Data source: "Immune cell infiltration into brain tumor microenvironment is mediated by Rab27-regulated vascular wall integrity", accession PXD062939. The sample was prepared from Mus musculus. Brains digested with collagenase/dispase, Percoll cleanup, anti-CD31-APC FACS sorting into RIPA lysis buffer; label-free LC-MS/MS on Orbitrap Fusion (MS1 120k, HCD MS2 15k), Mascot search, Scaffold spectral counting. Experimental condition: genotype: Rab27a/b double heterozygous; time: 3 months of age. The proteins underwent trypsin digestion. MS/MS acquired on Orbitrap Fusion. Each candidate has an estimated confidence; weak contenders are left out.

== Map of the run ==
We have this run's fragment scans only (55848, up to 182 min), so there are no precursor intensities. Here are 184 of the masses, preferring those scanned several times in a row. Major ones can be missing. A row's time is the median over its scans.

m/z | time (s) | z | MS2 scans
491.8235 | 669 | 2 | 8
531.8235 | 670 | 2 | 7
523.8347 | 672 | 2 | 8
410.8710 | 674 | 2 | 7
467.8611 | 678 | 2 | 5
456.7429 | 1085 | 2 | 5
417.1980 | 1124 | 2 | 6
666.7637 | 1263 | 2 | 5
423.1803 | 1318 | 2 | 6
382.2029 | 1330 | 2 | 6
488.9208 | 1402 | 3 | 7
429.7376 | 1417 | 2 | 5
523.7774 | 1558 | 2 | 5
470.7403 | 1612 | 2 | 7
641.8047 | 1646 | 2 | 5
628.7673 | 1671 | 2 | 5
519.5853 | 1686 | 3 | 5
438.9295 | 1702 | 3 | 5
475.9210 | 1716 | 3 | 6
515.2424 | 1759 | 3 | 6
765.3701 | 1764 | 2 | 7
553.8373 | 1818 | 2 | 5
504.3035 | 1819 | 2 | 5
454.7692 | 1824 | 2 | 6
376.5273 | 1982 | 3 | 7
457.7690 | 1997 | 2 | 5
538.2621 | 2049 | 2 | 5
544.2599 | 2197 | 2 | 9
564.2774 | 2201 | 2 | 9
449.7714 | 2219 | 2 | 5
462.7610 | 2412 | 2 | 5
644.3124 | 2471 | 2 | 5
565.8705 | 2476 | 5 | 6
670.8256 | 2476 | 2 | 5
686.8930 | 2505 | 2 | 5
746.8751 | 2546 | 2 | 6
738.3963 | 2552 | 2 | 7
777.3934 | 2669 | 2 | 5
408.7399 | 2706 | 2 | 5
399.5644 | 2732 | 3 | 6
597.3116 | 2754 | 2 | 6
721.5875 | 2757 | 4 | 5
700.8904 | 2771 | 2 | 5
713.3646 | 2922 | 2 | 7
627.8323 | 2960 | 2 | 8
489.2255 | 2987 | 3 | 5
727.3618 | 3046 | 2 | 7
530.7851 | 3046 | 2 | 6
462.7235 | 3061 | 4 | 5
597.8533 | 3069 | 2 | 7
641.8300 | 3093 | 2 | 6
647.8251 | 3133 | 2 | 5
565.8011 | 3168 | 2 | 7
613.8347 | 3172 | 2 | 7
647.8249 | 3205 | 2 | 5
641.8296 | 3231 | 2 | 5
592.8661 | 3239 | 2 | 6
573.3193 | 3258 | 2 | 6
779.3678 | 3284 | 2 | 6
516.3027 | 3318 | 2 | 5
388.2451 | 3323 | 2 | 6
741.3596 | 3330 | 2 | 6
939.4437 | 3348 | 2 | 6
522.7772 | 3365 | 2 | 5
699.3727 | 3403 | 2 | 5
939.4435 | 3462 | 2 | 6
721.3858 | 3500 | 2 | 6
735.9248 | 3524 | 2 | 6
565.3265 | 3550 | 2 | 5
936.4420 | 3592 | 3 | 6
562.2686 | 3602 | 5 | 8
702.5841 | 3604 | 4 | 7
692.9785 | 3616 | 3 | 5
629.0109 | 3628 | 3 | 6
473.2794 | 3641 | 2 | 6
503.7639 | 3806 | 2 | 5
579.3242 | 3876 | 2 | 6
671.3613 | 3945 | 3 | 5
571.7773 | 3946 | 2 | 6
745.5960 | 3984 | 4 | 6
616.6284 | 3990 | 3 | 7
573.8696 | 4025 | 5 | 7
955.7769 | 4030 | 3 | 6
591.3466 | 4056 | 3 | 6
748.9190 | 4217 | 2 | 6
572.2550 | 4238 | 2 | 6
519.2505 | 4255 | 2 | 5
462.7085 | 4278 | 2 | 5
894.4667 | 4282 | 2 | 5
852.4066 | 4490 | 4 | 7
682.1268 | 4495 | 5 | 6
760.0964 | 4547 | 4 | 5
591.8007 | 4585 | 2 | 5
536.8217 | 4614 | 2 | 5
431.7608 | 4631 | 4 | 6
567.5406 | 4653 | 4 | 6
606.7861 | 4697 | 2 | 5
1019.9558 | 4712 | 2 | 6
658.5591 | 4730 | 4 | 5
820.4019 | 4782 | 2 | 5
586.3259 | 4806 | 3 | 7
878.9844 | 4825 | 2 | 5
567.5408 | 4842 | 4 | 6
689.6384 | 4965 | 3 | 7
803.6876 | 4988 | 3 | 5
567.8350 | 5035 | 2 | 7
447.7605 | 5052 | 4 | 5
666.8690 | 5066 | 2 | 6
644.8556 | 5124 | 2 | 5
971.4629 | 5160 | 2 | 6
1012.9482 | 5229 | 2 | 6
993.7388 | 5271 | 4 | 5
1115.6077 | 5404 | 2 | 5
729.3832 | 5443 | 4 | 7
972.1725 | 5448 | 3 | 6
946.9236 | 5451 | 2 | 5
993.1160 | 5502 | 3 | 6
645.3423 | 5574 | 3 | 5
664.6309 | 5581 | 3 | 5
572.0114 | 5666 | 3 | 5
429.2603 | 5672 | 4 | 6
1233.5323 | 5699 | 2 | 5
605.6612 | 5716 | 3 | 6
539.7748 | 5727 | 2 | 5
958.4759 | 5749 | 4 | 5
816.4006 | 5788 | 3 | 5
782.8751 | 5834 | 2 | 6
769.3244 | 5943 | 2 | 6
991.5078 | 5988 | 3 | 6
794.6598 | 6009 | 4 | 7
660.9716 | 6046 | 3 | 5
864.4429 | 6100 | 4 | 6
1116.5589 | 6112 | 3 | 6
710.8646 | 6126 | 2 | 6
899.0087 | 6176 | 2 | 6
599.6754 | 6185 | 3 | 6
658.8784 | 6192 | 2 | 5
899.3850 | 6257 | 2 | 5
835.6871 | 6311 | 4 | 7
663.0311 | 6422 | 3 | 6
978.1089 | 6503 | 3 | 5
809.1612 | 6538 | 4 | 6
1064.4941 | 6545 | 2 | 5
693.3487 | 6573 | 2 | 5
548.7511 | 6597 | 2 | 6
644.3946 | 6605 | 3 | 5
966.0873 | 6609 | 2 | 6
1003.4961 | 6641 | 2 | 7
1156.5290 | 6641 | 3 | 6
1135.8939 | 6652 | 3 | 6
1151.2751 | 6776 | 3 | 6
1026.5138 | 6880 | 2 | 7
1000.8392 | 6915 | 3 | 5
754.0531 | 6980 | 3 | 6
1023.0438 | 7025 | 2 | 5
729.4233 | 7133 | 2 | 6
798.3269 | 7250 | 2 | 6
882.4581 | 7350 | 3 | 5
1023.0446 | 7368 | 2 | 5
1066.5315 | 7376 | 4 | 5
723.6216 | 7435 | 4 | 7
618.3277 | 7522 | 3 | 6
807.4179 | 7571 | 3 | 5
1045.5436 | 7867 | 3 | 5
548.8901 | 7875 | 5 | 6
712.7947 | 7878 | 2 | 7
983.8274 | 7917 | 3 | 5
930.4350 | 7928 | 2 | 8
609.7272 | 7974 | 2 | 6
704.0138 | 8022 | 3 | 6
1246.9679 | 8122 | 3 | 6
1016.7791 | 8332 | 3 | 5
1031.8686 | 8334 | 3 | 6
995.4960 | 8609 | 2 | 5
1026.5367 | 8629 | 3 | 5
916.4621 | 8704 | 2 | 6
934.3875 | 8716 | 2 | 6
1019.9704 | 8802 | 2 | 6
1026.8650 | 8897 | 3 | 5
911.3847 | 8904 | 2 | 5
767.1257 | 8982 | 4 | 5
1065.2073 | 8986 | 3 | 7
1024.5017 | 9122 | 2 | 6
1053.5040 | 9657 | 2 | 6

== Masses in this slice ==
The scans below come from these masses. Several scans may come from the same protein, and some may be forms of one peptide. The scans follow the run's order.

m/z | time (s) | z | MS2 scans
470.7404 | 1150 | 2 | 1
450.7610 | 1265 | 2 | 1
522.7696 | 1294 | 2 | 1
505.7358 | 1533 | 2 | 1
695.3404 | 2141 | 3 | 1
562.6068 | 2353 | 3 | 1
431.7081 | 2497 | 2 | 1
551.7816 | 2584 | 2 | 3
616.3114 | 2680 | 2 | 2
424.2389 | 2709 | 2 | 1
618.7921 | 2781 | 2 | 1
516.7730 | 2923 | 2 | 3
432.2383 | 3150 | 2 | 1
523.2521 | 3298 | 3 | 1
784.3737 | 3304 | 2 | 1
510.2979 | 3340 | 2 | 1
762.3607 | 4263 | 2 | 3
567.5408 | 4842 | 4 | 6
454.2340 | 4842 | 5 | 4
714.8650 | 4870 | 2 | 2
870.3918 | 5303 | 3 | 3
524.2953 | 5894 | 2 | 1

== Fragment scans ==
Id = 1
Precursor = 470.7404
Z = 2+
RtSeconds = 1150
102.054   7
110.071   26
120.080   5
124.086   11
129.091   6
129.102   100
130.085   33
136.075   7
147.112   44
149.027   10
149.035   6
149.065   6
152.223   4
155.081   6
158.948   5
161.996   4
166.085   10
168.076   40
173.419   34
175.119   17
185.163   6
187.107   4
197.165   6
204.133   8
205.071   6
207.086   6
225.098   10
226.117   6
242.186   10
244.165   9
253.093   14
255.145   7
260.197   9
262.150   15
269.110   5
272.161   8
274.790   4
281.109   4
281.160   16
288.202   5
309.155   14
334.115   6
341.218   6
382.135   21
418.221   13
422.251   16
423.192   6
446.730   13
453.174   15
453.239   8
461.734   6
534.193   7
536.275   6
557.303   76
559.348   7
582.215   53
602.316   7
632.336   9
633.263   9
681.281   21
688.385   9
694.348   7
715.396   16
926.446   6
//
Possible peptides:
1) (+27.99)-SHEAEVLK (prob. 80%)
2) S(+27.99)HEAEVLK (prob. 5%)
Same sequence; the site is what is uncertain.
From: Stathmin (Stmn1, P54227)
Matched peaks for the leading candidate: y1-H2O = 129.102, b5 = 582.215, y1 = 147.112, y1-NH3 = 130.085, H immonium = 110.071, b6 = 681.281, b3 = 382.135, b4 = 453.174, b2 = 253.093, y2-H2O = 242.186, a2 = 225.098, y6 = 688.385, y2 = 260.197, E immonium = 102.054, y5 = 559.348, p-H2O++ = 461.734

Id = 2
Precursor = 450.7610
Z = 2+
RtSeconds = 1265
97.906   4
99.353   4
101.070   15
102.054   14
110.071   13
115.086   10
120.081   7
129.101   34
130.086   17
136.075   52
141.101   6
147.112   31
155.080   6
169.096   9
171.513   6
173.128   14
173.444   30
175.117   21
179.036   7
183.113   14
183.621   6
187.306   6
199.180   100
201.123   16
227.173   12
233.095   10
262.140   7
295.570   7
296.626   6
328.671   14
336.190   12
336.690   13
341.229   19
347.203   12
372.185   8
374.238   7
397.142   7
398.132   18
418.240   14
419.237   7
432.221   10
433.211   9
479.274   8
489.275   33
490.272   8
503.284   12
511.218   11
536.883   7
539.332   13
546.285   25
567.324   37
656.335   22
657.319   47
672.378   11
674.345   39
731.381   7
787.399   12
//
Possible peptides:
1) LIQGDNLK (prob. 95%)
From: Guanylate-binding protein 3 (Gbp3, Q61107)
Matched peaks: a2 = 199.180, y6-NH3 = 657.319, y6 = 674.345, y1-H2O = 129.101, y1 = 147.112, y5 = 546.285, y6-H2O = 656.335, y1-NH3 = 130.086, Q immonium = 101.070, y6-H2O++ = 328.671, b2 = 227.173, y3 = 374.238
Apparently also in the isolation window: RLAPEYEAAATR (3+, m/z 449.91): y1 = 175.117, b3 = 341.229, y3 = 347.203, y4 = 418.240, y5 = 489.275, b5 = 567.324

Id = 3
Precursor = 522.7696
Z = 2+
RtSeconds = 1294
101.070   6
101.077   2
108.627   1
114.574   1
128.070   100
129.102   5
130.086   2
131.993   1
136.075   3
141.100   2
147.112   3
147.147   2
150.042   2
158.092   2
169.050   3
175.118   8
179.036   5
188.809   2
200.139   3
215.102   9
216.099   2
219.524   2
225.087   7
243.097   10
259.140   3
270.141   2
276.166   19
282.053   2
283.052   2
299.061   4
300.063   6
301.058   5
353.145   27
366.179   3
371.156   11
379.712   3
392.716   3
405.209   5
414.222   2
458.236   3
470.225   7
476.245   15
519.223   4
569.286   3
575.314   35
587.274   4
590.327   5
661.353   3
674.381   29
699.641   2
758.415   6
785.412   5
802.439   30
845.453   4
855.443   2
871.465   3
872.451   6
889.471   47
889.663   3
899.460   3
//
Possible peptides:
1) (+42.01)-EAAAALEATR (prob. 90%)
From: Transmembrane protein 191 (Tmem191, Q9JJB1)
Matched peaks: y8 = 802.439, y2 = 276.166, y4 = 476.245, b2 = 243.097, a2 = 215.102, y1 = 175.118, b2-H2O = 225.087, y8-NH3 = 785.412, y8-H2O++ = 392.716, b6 = 569.286, y2-NH3 = 259.140, y4-H2O = 458.236, y1-NH3 = 158.092

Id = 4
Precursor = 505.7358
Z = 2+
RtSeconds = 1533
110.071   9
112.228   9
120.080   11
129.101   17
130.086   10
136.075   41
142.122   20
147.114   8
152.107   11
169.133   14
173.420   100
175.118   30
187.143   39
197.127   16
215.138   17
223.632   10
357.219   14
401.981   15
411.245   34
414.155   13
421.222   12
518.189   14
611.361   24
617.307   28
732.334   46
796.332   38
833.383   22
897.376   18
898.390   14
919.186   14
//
Possible peptides:
1) LTDC[+58.0055]VVM[+15.9949]R (prob. 90%)
From: Heterogeneous nuclear ribonucleoproteins A2/B1 (Hnrnpa2b1, O88569) (or a close relative)
Matched peaks: y6-CH4SO = 732.334, a2 = 187.143, y6 = 796.332, y1 = 175.118, y5-CH4SO = 617.307, y7-CH4SO = 833.383, y7 = 897.376, b2 = 215.138, b2-H2O = 197.127, y3 = 421.222

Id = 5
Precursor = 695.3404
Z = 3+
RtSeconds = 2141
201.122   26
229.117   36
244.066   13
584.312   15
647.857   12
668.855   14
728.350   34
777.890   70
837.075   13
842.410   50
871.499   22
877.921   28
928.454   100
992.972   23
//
Possible peptides:
1) VETAEVC[+58.0055]SRPQELPQSPR (prob. 90%)
From: Ubiquitin carboxyl-terminal hydrolase MINDY-1 (Mindy1, Q76LS9)
Matched peaks: y16++ = 928.454, y13++ = 777.890, y14++ = 842.410, b2 = 229.117, y12++ = 728.350, y15++ = 877.921, a2 = 201.122, y17++ = 992.972, y5 = 584.312, y11++ = 647.857

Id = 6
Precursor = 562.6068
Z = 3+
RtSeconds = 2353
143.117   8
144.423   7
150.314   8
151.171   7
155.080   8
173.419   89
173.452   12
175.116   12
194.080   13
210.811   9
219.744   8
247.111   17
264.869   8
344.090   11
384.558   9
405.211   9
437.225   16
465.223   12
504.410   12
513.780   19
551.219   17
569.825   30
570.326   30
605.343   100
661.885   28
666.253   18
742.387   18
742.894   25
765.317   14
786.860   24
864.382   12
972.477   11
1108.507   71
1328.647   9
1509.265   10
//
Possible peptides:
1) LGAQAHPFVVDC[+58.0055]SQR (prob. 90%)
From: Estradiol 17-beta-dehydrogenase 11 (Hsd17b11, Q9EQ06)
Matched peaks: y9 = 1108.507, y14++ = 786.860, y5 = 666.253, y4 = 551.219, y6 = 765.317, y7 = 864.382, y1 = 175.116, a2 = 143.117

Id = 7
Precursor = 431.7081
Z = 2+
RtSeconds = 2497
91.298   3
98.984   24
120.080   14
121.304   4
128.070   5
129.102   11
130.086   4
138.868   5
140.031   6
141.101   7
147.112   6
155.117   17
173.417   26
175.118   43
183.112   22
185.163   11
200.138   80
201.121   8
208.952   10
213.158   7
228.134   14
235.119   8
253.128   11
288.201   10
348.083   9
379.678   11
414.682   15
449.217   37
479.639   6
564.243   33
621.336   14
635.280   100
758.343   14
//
Possible peptides:
1) NLADC[+58.0055]LR (prob. 90%)
From: Proteasome subunit beta type-2 (Psmb2, Q9R1P3)
Matched peaks: y5 = 635.280, a2 = 200.138, y1 = 175.118, y3 = 449.217, y4 = 564.243, b2 = 228.134, y2 = 288.201, internal ADC[+58.0055] = 348.083

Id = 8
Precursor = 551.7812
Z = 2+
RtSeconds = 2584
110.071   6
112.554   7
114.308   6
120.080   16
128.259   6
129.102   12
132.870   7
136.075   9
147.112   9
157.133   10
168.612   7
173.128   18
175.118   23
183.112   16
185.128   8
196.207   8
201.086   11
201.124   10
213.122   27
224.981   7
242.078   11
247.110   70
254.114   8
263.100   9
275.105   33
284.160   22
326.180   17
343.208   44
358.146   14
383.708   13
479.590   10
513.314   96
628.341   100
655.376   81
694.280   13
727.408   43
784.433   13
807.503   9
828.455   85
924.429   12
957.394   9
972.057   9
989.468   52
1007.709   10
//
Possible peptides:
1) IC[+58.0055]TVDGIPAR (prob. 90%)
From: Ras-related protein R-Ras (Rras, P10833)
Matched peaks: y6 = 628.341, y5 = 513.314, y8 = 828.455, a2 = 247.110, y9 = 989.468, y3 = 343.208, y7 = 727.408, b2 = 275.105, y1 = 175.118, internal TV-CO = 173.128, y3-NH3 = 326.180, internal TV-H2O = 183.112, b3-H2O = 358.146, internal TV = 201.124

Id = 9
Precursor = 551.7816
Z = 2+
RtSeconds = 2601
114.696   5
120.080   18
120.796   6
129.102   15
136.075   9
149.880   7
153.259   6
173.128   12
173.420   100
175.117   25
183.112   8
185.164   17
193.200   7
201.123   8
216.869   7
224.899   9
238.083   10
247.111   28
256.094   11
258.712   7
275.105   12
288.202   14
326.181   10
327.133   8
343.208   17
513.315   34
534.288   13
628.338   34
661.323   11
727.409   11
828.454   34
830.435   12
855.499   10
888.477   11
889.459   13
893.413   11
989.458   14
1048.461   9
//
The same precursor as scan 8 and at about the same time. Recurring here: that scan's b2, y1, y3, y5, y6, y7, y8 and y9.
Possible peptides:
1) IC[+58.0055]TVDGIPAR (prob. 90%)
From: Ras-related protein R-Ras (Rras, P10833)
Matched peaks: y8 = 828.454, y6 = 628.338, y5 = 513.315, a2 = 247.111, y1 = 175.117, y3 = 343.208, y9 = 989.458, b2 = 275.105, y7 = 727.409, y3-NH3 = 326.181

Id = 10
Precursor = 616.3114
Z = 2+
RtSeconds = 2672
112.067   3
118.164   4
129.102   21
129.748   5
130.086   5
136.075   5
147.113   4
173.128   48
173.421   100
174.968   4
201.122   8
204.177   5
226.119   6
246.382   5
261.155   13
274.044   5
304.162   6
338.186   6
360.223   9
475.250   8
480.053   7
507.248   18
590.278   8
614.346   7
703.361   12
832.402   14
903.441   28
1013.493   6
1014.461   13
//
Possible peptides:
1) SLQAELDDVNK (prob. 99%)
From: Occludin (Ocln, Q61146)
Matched peaks: a2 = 173.128, y8 = 903.441, y1-H2O = 129.102, y9-H2O++ = 507.248, y7 = 832.402, y2 = 261.155, y6 = 703.361, y3 = 360.223, y5 = 590.278, b2 = 201.122, y4 = 475.250, y9-H2O = 1013.493, y1-NH3 = 130.086, y1 = 147.113

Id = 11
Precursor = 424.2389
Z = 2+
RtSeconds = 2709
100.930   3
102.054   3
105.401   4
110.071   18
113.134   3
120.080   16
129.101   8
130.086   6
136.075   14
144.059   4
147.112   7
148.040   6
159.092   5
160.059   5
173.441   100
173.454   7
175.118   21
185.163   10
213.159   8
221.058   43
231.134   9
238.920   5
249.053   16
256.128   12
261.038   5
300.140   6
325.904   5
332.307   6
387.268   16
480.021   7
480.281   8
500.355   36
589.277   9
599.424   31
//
Possible peptides:
1) SC[+58.0055]VIVIR (prob. 90%)
From: Interleukin enhancer-binding factor 3 (Ilf3, Q9Z1X4) (or a close relative)
Matched peaks: a2 = 221.058, y4 = 500.355, y5 = 599.424, y1 = 175.118, b2 = 249.053, y3 = 387.268

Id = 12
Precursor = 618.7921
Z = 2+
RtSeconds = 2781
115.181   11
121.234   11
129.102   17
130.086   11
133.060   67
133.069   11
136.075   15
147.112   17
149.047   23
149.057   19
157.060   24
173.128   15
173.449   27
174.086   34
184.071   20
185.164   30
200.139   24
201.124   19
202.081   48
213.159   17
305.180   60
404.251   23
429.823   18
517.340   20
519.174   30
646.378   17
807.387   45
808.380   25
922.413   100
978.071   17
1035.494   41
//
Possible peptides:
1) NSLDC[+58.0055]EIVSAK (prob. 90%)
From: Adenylyl cyclase-associated protein 1 (Cap1, P40124)
Matched peaks: y8 = 922.413, y3 = 305.180, b2 = 202.081, y7 = 807.387, y9 = 1035.494, a2 = 174.086, internal LDC[+58.0055]E = 519.174, internal IV-CO = 185.164, y2-H2O = 200.139, y4 = 404.251, y5 = 517.340, b2-H2O = 184.071, y2-NH3 = 201.124, y1 = 147.112, internal IV = 213.159, y1-H2O = 129.102, y6 = 646.378, y1-NH3 = 130.086

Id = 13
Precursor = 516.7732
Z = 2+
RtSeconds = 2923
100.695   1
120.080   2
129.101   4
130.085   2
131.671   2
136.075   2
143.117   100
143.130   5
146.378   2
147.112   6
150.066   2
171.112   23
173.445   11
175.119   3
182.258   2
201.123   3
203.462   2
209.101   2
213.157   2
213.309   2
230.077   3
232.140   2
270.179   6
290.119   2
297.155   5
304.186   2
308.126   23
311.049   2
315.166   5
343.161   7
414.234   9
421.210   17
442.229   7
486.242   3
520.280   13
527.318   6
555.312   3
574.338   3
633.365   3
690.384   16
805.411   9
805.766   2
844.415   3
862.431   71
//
Possible peptides:
1) AVGDGIVLC[+58.0055]K (prob. 90%)
From: Plastin-3 (Pls3, Q99K51) (or a close relative)
Matched peaks: a2 = 143.117, y8 = 862.431, b2 = 171.112, y2 = 308.126, y3 = 421.210, y6 = 690.384, y4 = 520.280, y7 = 805.411, b4 = 343.161, y1 = 147.112, internal GIV = 270.179, a4 = 315.166, y1-H2O = 129.101, y8-H2O = 844.415, y5 = 633.365, internal GDG = 230.077, internal IV = 213.157, y1-NH3 = 130.085

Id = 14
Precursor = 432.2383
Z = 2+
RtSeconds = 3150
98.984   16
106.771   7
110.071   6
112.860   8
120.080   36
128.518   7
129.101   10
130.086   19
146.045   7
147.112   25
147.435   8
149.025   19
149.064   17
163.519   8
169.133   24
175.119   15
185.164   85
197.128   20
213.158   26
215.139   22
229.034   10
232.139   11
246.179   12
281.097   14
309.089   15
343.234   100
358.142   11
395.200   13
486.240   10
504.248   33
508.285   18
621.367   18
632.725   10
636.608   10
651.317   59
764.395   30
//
Possible peptides:
1) VLFC[+58.0055]PVK (prob. 90%)
From: SUMO-activating enzyme subunit 1 (Sae1, Q9R1T2)
Matched peaks: y3 = 343.234, a2 = 185.164, y5 = 651.317, F immonium = 120.080, y4 = 504.248, y6 = 764.395, b2 = 213.158, y1 = 147.112, internal PV-CO = 169.133, internal PV = 197.128, y1-NH3 = 130.086, internal FC[+58.0055] = 309.089, y2 = 246.179, internal C[+58.0055]PV = 358.142, y1-H2O = 129.101

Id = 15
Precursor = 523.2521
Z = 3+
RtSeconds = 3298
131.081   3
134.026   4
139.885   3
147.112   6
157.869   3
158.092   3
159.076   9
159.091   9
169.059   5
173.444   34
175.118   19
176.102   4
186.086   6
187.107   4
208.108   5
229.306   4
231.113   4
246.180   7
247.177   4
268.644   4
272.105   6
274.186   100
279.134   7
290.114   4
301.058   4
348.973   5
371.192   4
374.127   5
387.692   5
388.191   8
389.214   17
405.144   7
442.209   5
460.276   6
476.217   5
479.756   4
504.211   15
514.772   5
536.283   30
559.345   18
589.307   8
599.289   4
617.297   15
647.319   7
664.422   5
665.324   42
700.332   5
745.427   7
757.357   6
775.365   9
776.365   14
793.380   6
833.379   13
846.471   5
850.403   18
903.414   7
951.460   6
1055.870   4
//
Possible peptides:
1) C[+58.0055]KDVLTGQEFDVR (prob. 90%)
From: Glycerol-3-phosphate dehydrogenase, mitochondrial (Gpd2, Q64521)
Matched peaks: y2 = 274.186, y5 = 665.324, y4 = 536.283, y1 = 175.118, y7 = 850.403, y3 = 389.214, b5 = 617.297, b4 = 504.211, y6-NH3 = 776.365, y7-NH3 = 833.379, internal TG = 159.076, b7 = 775.365, b7++ = 388.191, b3 = 405.144, y5-H2O = 647.319, b8 = 903.414, internal GQ = 186.086, b2-H2O = 272.105, y8 = 951.460, y6 = 793.380, b7-H2O = 757.357, b6-H2O = 700.332, a4 = 476.217, b5-H2O = 599.289, y4++ = 268.644, b2 = 290.114, a1 = 134.026, y1-NH3 = 158.092, internal TG-CO = 131.081

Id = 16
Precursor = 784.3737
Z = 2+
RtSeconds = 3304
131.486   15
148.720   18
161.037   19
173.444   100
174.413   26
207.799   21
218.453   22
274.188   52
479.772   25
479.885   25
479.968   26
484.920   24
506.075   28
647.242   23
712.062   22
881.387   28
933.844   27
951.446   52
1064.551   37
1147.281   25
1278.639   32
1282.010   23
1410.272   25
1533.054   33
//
Possible peptides:
1) C[+58.0055]KDVLTGQEFDVR (prob. 90%)
From: Glycerol-3-phosphate dehydrogenase, mitochondrial (Gpd2, Q64521)
Matched peaks: y8 = 951.446, y2 = 274.188, y9 = 1064.551, y11 = 1278.639

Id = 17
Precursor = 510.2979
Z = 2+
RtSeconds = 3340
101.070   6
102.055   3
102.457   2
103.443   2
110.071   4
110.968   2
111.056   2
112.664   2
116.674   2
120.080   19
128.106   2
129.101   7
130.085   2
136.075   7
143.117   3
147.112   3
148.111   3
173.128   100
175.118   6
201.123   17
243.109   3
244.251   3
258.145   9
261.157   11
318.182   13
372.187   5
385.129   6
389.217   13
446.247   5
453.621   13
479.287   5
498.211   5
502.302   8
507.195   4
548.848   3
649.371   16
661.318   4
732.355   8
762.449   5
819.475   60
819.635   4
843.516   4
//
Possible peptides:
1) TVGLFLQGGK (prob. 99%)
From: Glycerol-3-phosphate dehydrogenase, mitochondrial (Gpd2, Q64521)
Matched peaks: a2 = 173.128, y8 = 819.475, F immonium = 120.080, b2 = 201.123, y6 = 649.371, internal GLF = 318.182, y4 = 389.217, y3 = 261.157, b3 = 258.145, y5 = 502.302, y1-H2O = 129.101, Q immonium = 101.070, y4-NH3 = 372.187, y7 = 762.449, internal QGG = 243.109, y1 = 147.112, y1-NH3 = 130.085

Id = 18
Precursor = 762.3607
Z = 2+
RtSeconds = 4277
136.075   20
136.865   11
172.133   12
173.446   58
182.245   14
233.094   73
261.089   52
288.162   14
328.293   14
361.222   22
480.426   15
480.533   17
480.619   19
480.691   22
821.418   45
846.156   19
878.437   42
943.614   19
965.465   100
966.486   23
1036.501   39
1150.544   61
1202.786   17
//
Possible peptides:
1) C[+58.0055]VINASGPFTDSVR (prob. 90%)
From: Glycerol-3-phosphate dehydrogenase, mitochondrial (Gpd2, Q64521)
Matched peaks: y9 = 965.465, a2 = 233.094, y11 = 1150.544, b2 = 261.089, y7 = 821.418, y8 = 878.437, y10 = 1036.501, y3 = 361.222

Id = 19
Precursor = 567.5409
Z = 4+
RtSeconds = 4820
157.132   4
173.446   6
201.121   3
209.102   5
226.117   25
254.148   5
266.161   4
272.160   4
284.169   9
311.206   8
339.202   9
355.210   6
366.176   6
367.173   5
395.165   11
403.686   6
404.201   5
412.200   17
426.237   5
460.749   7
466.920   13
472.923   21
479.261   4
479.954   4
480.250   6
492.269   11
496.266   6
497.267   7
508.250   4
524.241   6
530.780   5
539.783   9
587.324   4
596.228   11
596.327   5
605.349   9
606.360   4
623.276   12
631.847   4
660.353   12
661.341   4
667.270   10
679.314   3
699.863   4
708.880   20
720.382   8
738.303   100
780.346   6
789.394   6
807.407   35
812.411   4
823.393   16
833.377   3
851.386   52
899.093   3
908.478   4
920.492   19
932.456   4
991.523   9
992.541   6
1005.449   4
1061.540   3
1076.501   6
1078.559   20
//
Possible peptides:
1) YALTFGVRQ[+0.9840]YFLDLALSC[+58.0055]K (prob. 40%)
From: Phospholipid-transporting ATPase IA (Atp8a1, P70704), if the peptide is right
Matched peaks: y7 = 807.407, y8 = 920.492, y3 = 395.165, y8++ = 460.749, y7-H2O = 789.394, b5 = 596.327, y7++ = 404.201, y4 = 508.250

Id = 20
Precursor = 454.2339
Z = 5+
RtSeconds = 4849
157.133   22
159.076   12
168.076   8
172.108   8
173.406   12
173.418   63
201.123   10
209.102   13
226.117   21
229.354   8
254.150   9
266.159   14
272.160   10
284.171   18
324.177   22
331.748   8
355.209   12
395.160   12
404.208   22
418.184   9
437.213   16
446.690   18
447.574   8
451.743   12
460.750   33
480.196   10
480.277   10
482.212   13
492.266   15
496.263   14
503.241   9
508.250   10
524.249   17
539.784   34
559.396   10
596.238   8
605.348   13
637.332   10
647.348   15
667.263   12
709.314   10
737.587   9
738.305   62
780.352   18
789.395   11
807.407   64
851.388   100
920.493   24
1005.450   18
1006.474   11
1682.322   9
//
Possible peptides:
1) YALTFGVRQ[+0.9840]YFLDLALSC[+58.0055]K (prob. 60%)
From: Phospholipid-transporting ATPase IA (Atp8a1, P70704), if the peptide is right
Matched peaks: y7 = 807.407, y8++ = 460.750, y8 = 920.493, y7++ = 404.208, y8-H2O++ = 451.743, y7-H2O = 789.395, y4 = 508.250

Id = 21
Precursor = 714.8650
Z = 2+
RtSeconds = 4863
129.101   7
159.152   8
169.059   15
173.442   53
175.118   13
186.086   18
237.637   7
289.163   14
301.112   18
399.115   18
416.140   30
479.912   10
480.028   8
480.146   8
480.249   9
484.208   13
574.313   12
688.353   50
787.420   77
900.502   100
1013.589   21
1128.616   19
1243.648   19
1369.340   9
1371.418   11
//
Possible peptides:
1) ANDDIIVNWVNR (prob. 99%)
From: Plastin-3 (Pls3, Q99K51)
Matched peaks: y7 = 900.502, y6 = 787.420, y5 = 688.353, b4 = 416.140, y8 = 1013.589, y10 = 1243.648, y9 = 1128.616, b2 = 186.086, b4-NH3 = 399.115, b3 = 301.112, b2-NH3 = 169.059, y2 = 289.163, y1 = 175.118, y4 = 574.313

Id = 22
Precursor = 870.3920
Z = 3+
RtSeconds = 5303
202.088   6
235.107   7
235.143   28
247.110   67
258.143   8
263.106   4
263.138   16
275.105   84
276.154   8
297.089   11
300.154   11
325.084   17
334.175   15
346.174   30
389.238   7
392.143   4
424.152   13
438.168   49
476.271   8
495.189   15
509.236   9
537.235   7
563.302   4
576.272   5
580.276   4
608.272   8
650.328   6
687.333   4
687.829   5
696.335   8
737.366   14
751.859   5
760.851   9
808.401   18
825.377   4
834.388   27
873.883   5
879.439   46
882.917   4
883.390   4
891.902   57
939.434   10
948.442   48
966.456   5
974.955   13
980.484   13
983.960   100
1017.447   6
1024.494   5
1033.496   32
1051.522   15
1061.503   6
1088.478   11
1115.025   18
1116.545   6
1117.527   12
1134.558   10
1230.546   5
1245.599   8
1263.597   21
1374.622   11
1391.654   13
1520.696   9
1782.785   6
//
Possible peptides:
1) FTWSM(+15.99)KTTSSMEPNEMMREIR isolated at M+1 (prob. 30%)
Matched peaks: y8-NH3 = 1061.503

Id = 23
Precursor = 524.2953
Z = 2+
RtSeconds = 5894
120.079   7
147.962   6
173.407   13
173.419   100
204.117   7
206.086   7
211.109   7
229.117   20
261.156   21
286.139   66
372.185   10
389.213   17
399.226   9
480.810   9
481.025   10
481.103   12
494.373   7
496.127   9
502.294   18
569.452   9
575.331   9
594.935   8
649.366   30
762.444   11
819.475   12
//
Compared with scan 17, the neutral mass is about 27.99 Da heavier. Recurring here: that scan's y3, y4, y5, y6, y7 and y8. Moved by the same mass: scan 17's b2 to 229.117, b3 to 286.139.
Possible peptides:
1) (+27.99)-TVGLFLQGGK (prob. 85%)
From: Glycerol-3-phosphate dehydrogenase, mitochondrial (Gpd2, Q64521)
Matched peaks: b3 = 286.139, y6 = 649.366, y3 = 261.156, b2 = 229.117, y5 = 502.294, y4 = 389.213, y8 = 819.475, y7 = 762.444, y4-NH3 = 372.185, b4 = 399.226, b2-H2O = 211.109, F immonium = 120.079

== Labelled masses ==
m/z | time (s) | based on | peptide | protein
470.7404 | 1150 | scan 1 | (+27.99)-SHEAEVLK (site uncertain) | Stmn1
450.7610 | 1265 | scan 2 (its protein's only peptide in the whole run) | LIQGDNLK | Gbp3 (rests on one peptide)
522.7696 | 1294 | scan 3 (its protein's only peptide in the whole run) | (+42.01)-EAAAALEATR | Tmem191 (rests on one peptide)
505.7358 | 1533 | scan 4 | LTDC[+58.0055]VVM[+15.9949]R | Hnrnpa2b1 (or a close relative)
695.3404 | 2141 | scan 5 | VETAEVC[+58.0055]SRPQELPQSPR | Mindy1
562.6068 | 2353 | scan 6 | LGAQAHPFVVDC[+58.0055]SQR | Hsd17b11
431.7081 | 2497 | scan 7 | NLADC[+58.0055]LR | Psmb2
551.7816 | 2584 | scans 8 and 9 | IC[+58.0055]TVDGIPAR | Rras
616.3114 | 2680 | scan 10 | SLQAELDDVNK | Ocln
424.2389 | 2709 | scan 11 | SC[+58.0055]VIVIR | Ilf3 (or a close relative)
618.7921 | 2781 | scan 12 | NSLDC[+58.0055]EIVSAK | Cap1
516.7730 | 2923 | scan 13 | AVGDGIVLC[+58.0055]K | Pls3 (or a close relative)
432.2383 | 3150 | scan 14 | VLFC[+58.0055]PVK | Sae1
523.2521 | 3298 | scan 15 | C[+58.0055]KDVLTGQEFDVR | Gpd2
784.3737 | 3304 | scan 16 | C[+58.0055]KDVLTGQEFDVR | Gpd2
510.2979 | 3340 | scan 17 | TVGLFLQGGK | Gpd2
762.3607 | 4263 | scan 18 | C[+58.0055]VINASGPFTDSVR | Gpd2
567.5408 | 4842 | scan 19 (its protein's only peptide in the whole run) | YALTFGVRQ[+0.9840]YFLDLALSC[+58.0055]K (only a guess) | Atp8a1, if the peptide is right (rests on one peptide)
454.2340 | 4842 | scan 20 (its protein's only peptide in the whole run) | YALTFGVRQ[+0.9840]YFLDLALSC[+58.0055]K (uncertain) | Atp8a1, if the peptide is right (rests on one peptide)
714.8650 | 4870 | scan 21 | ANDDIIVNWVNR | Pls3
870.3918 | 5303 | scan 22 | FTWSM(+15.99)KTTSSMEPNEMMREIR isolated at M+1 (only a guess) | -
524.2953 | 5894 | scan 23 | (+27.99)-TVGLFLQGGK | Gpd2

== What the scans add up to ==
- Scans 13 and 21: 2 peptides of Plastin-3 (Pls3, Q99K51). These scans cover residues 159-168 and 519-530 of its 630 residues. 1 of the peptides could also come from a close relative.
- Scans 15, 16, 17, 18 and 23: 3 peptides of Glycerol-3-phosphate dehydrogenase, mitochondrial (Gpd2, Q64521). These scans cover residues 270-282, 285-298 and 464-473 of its 727 residues.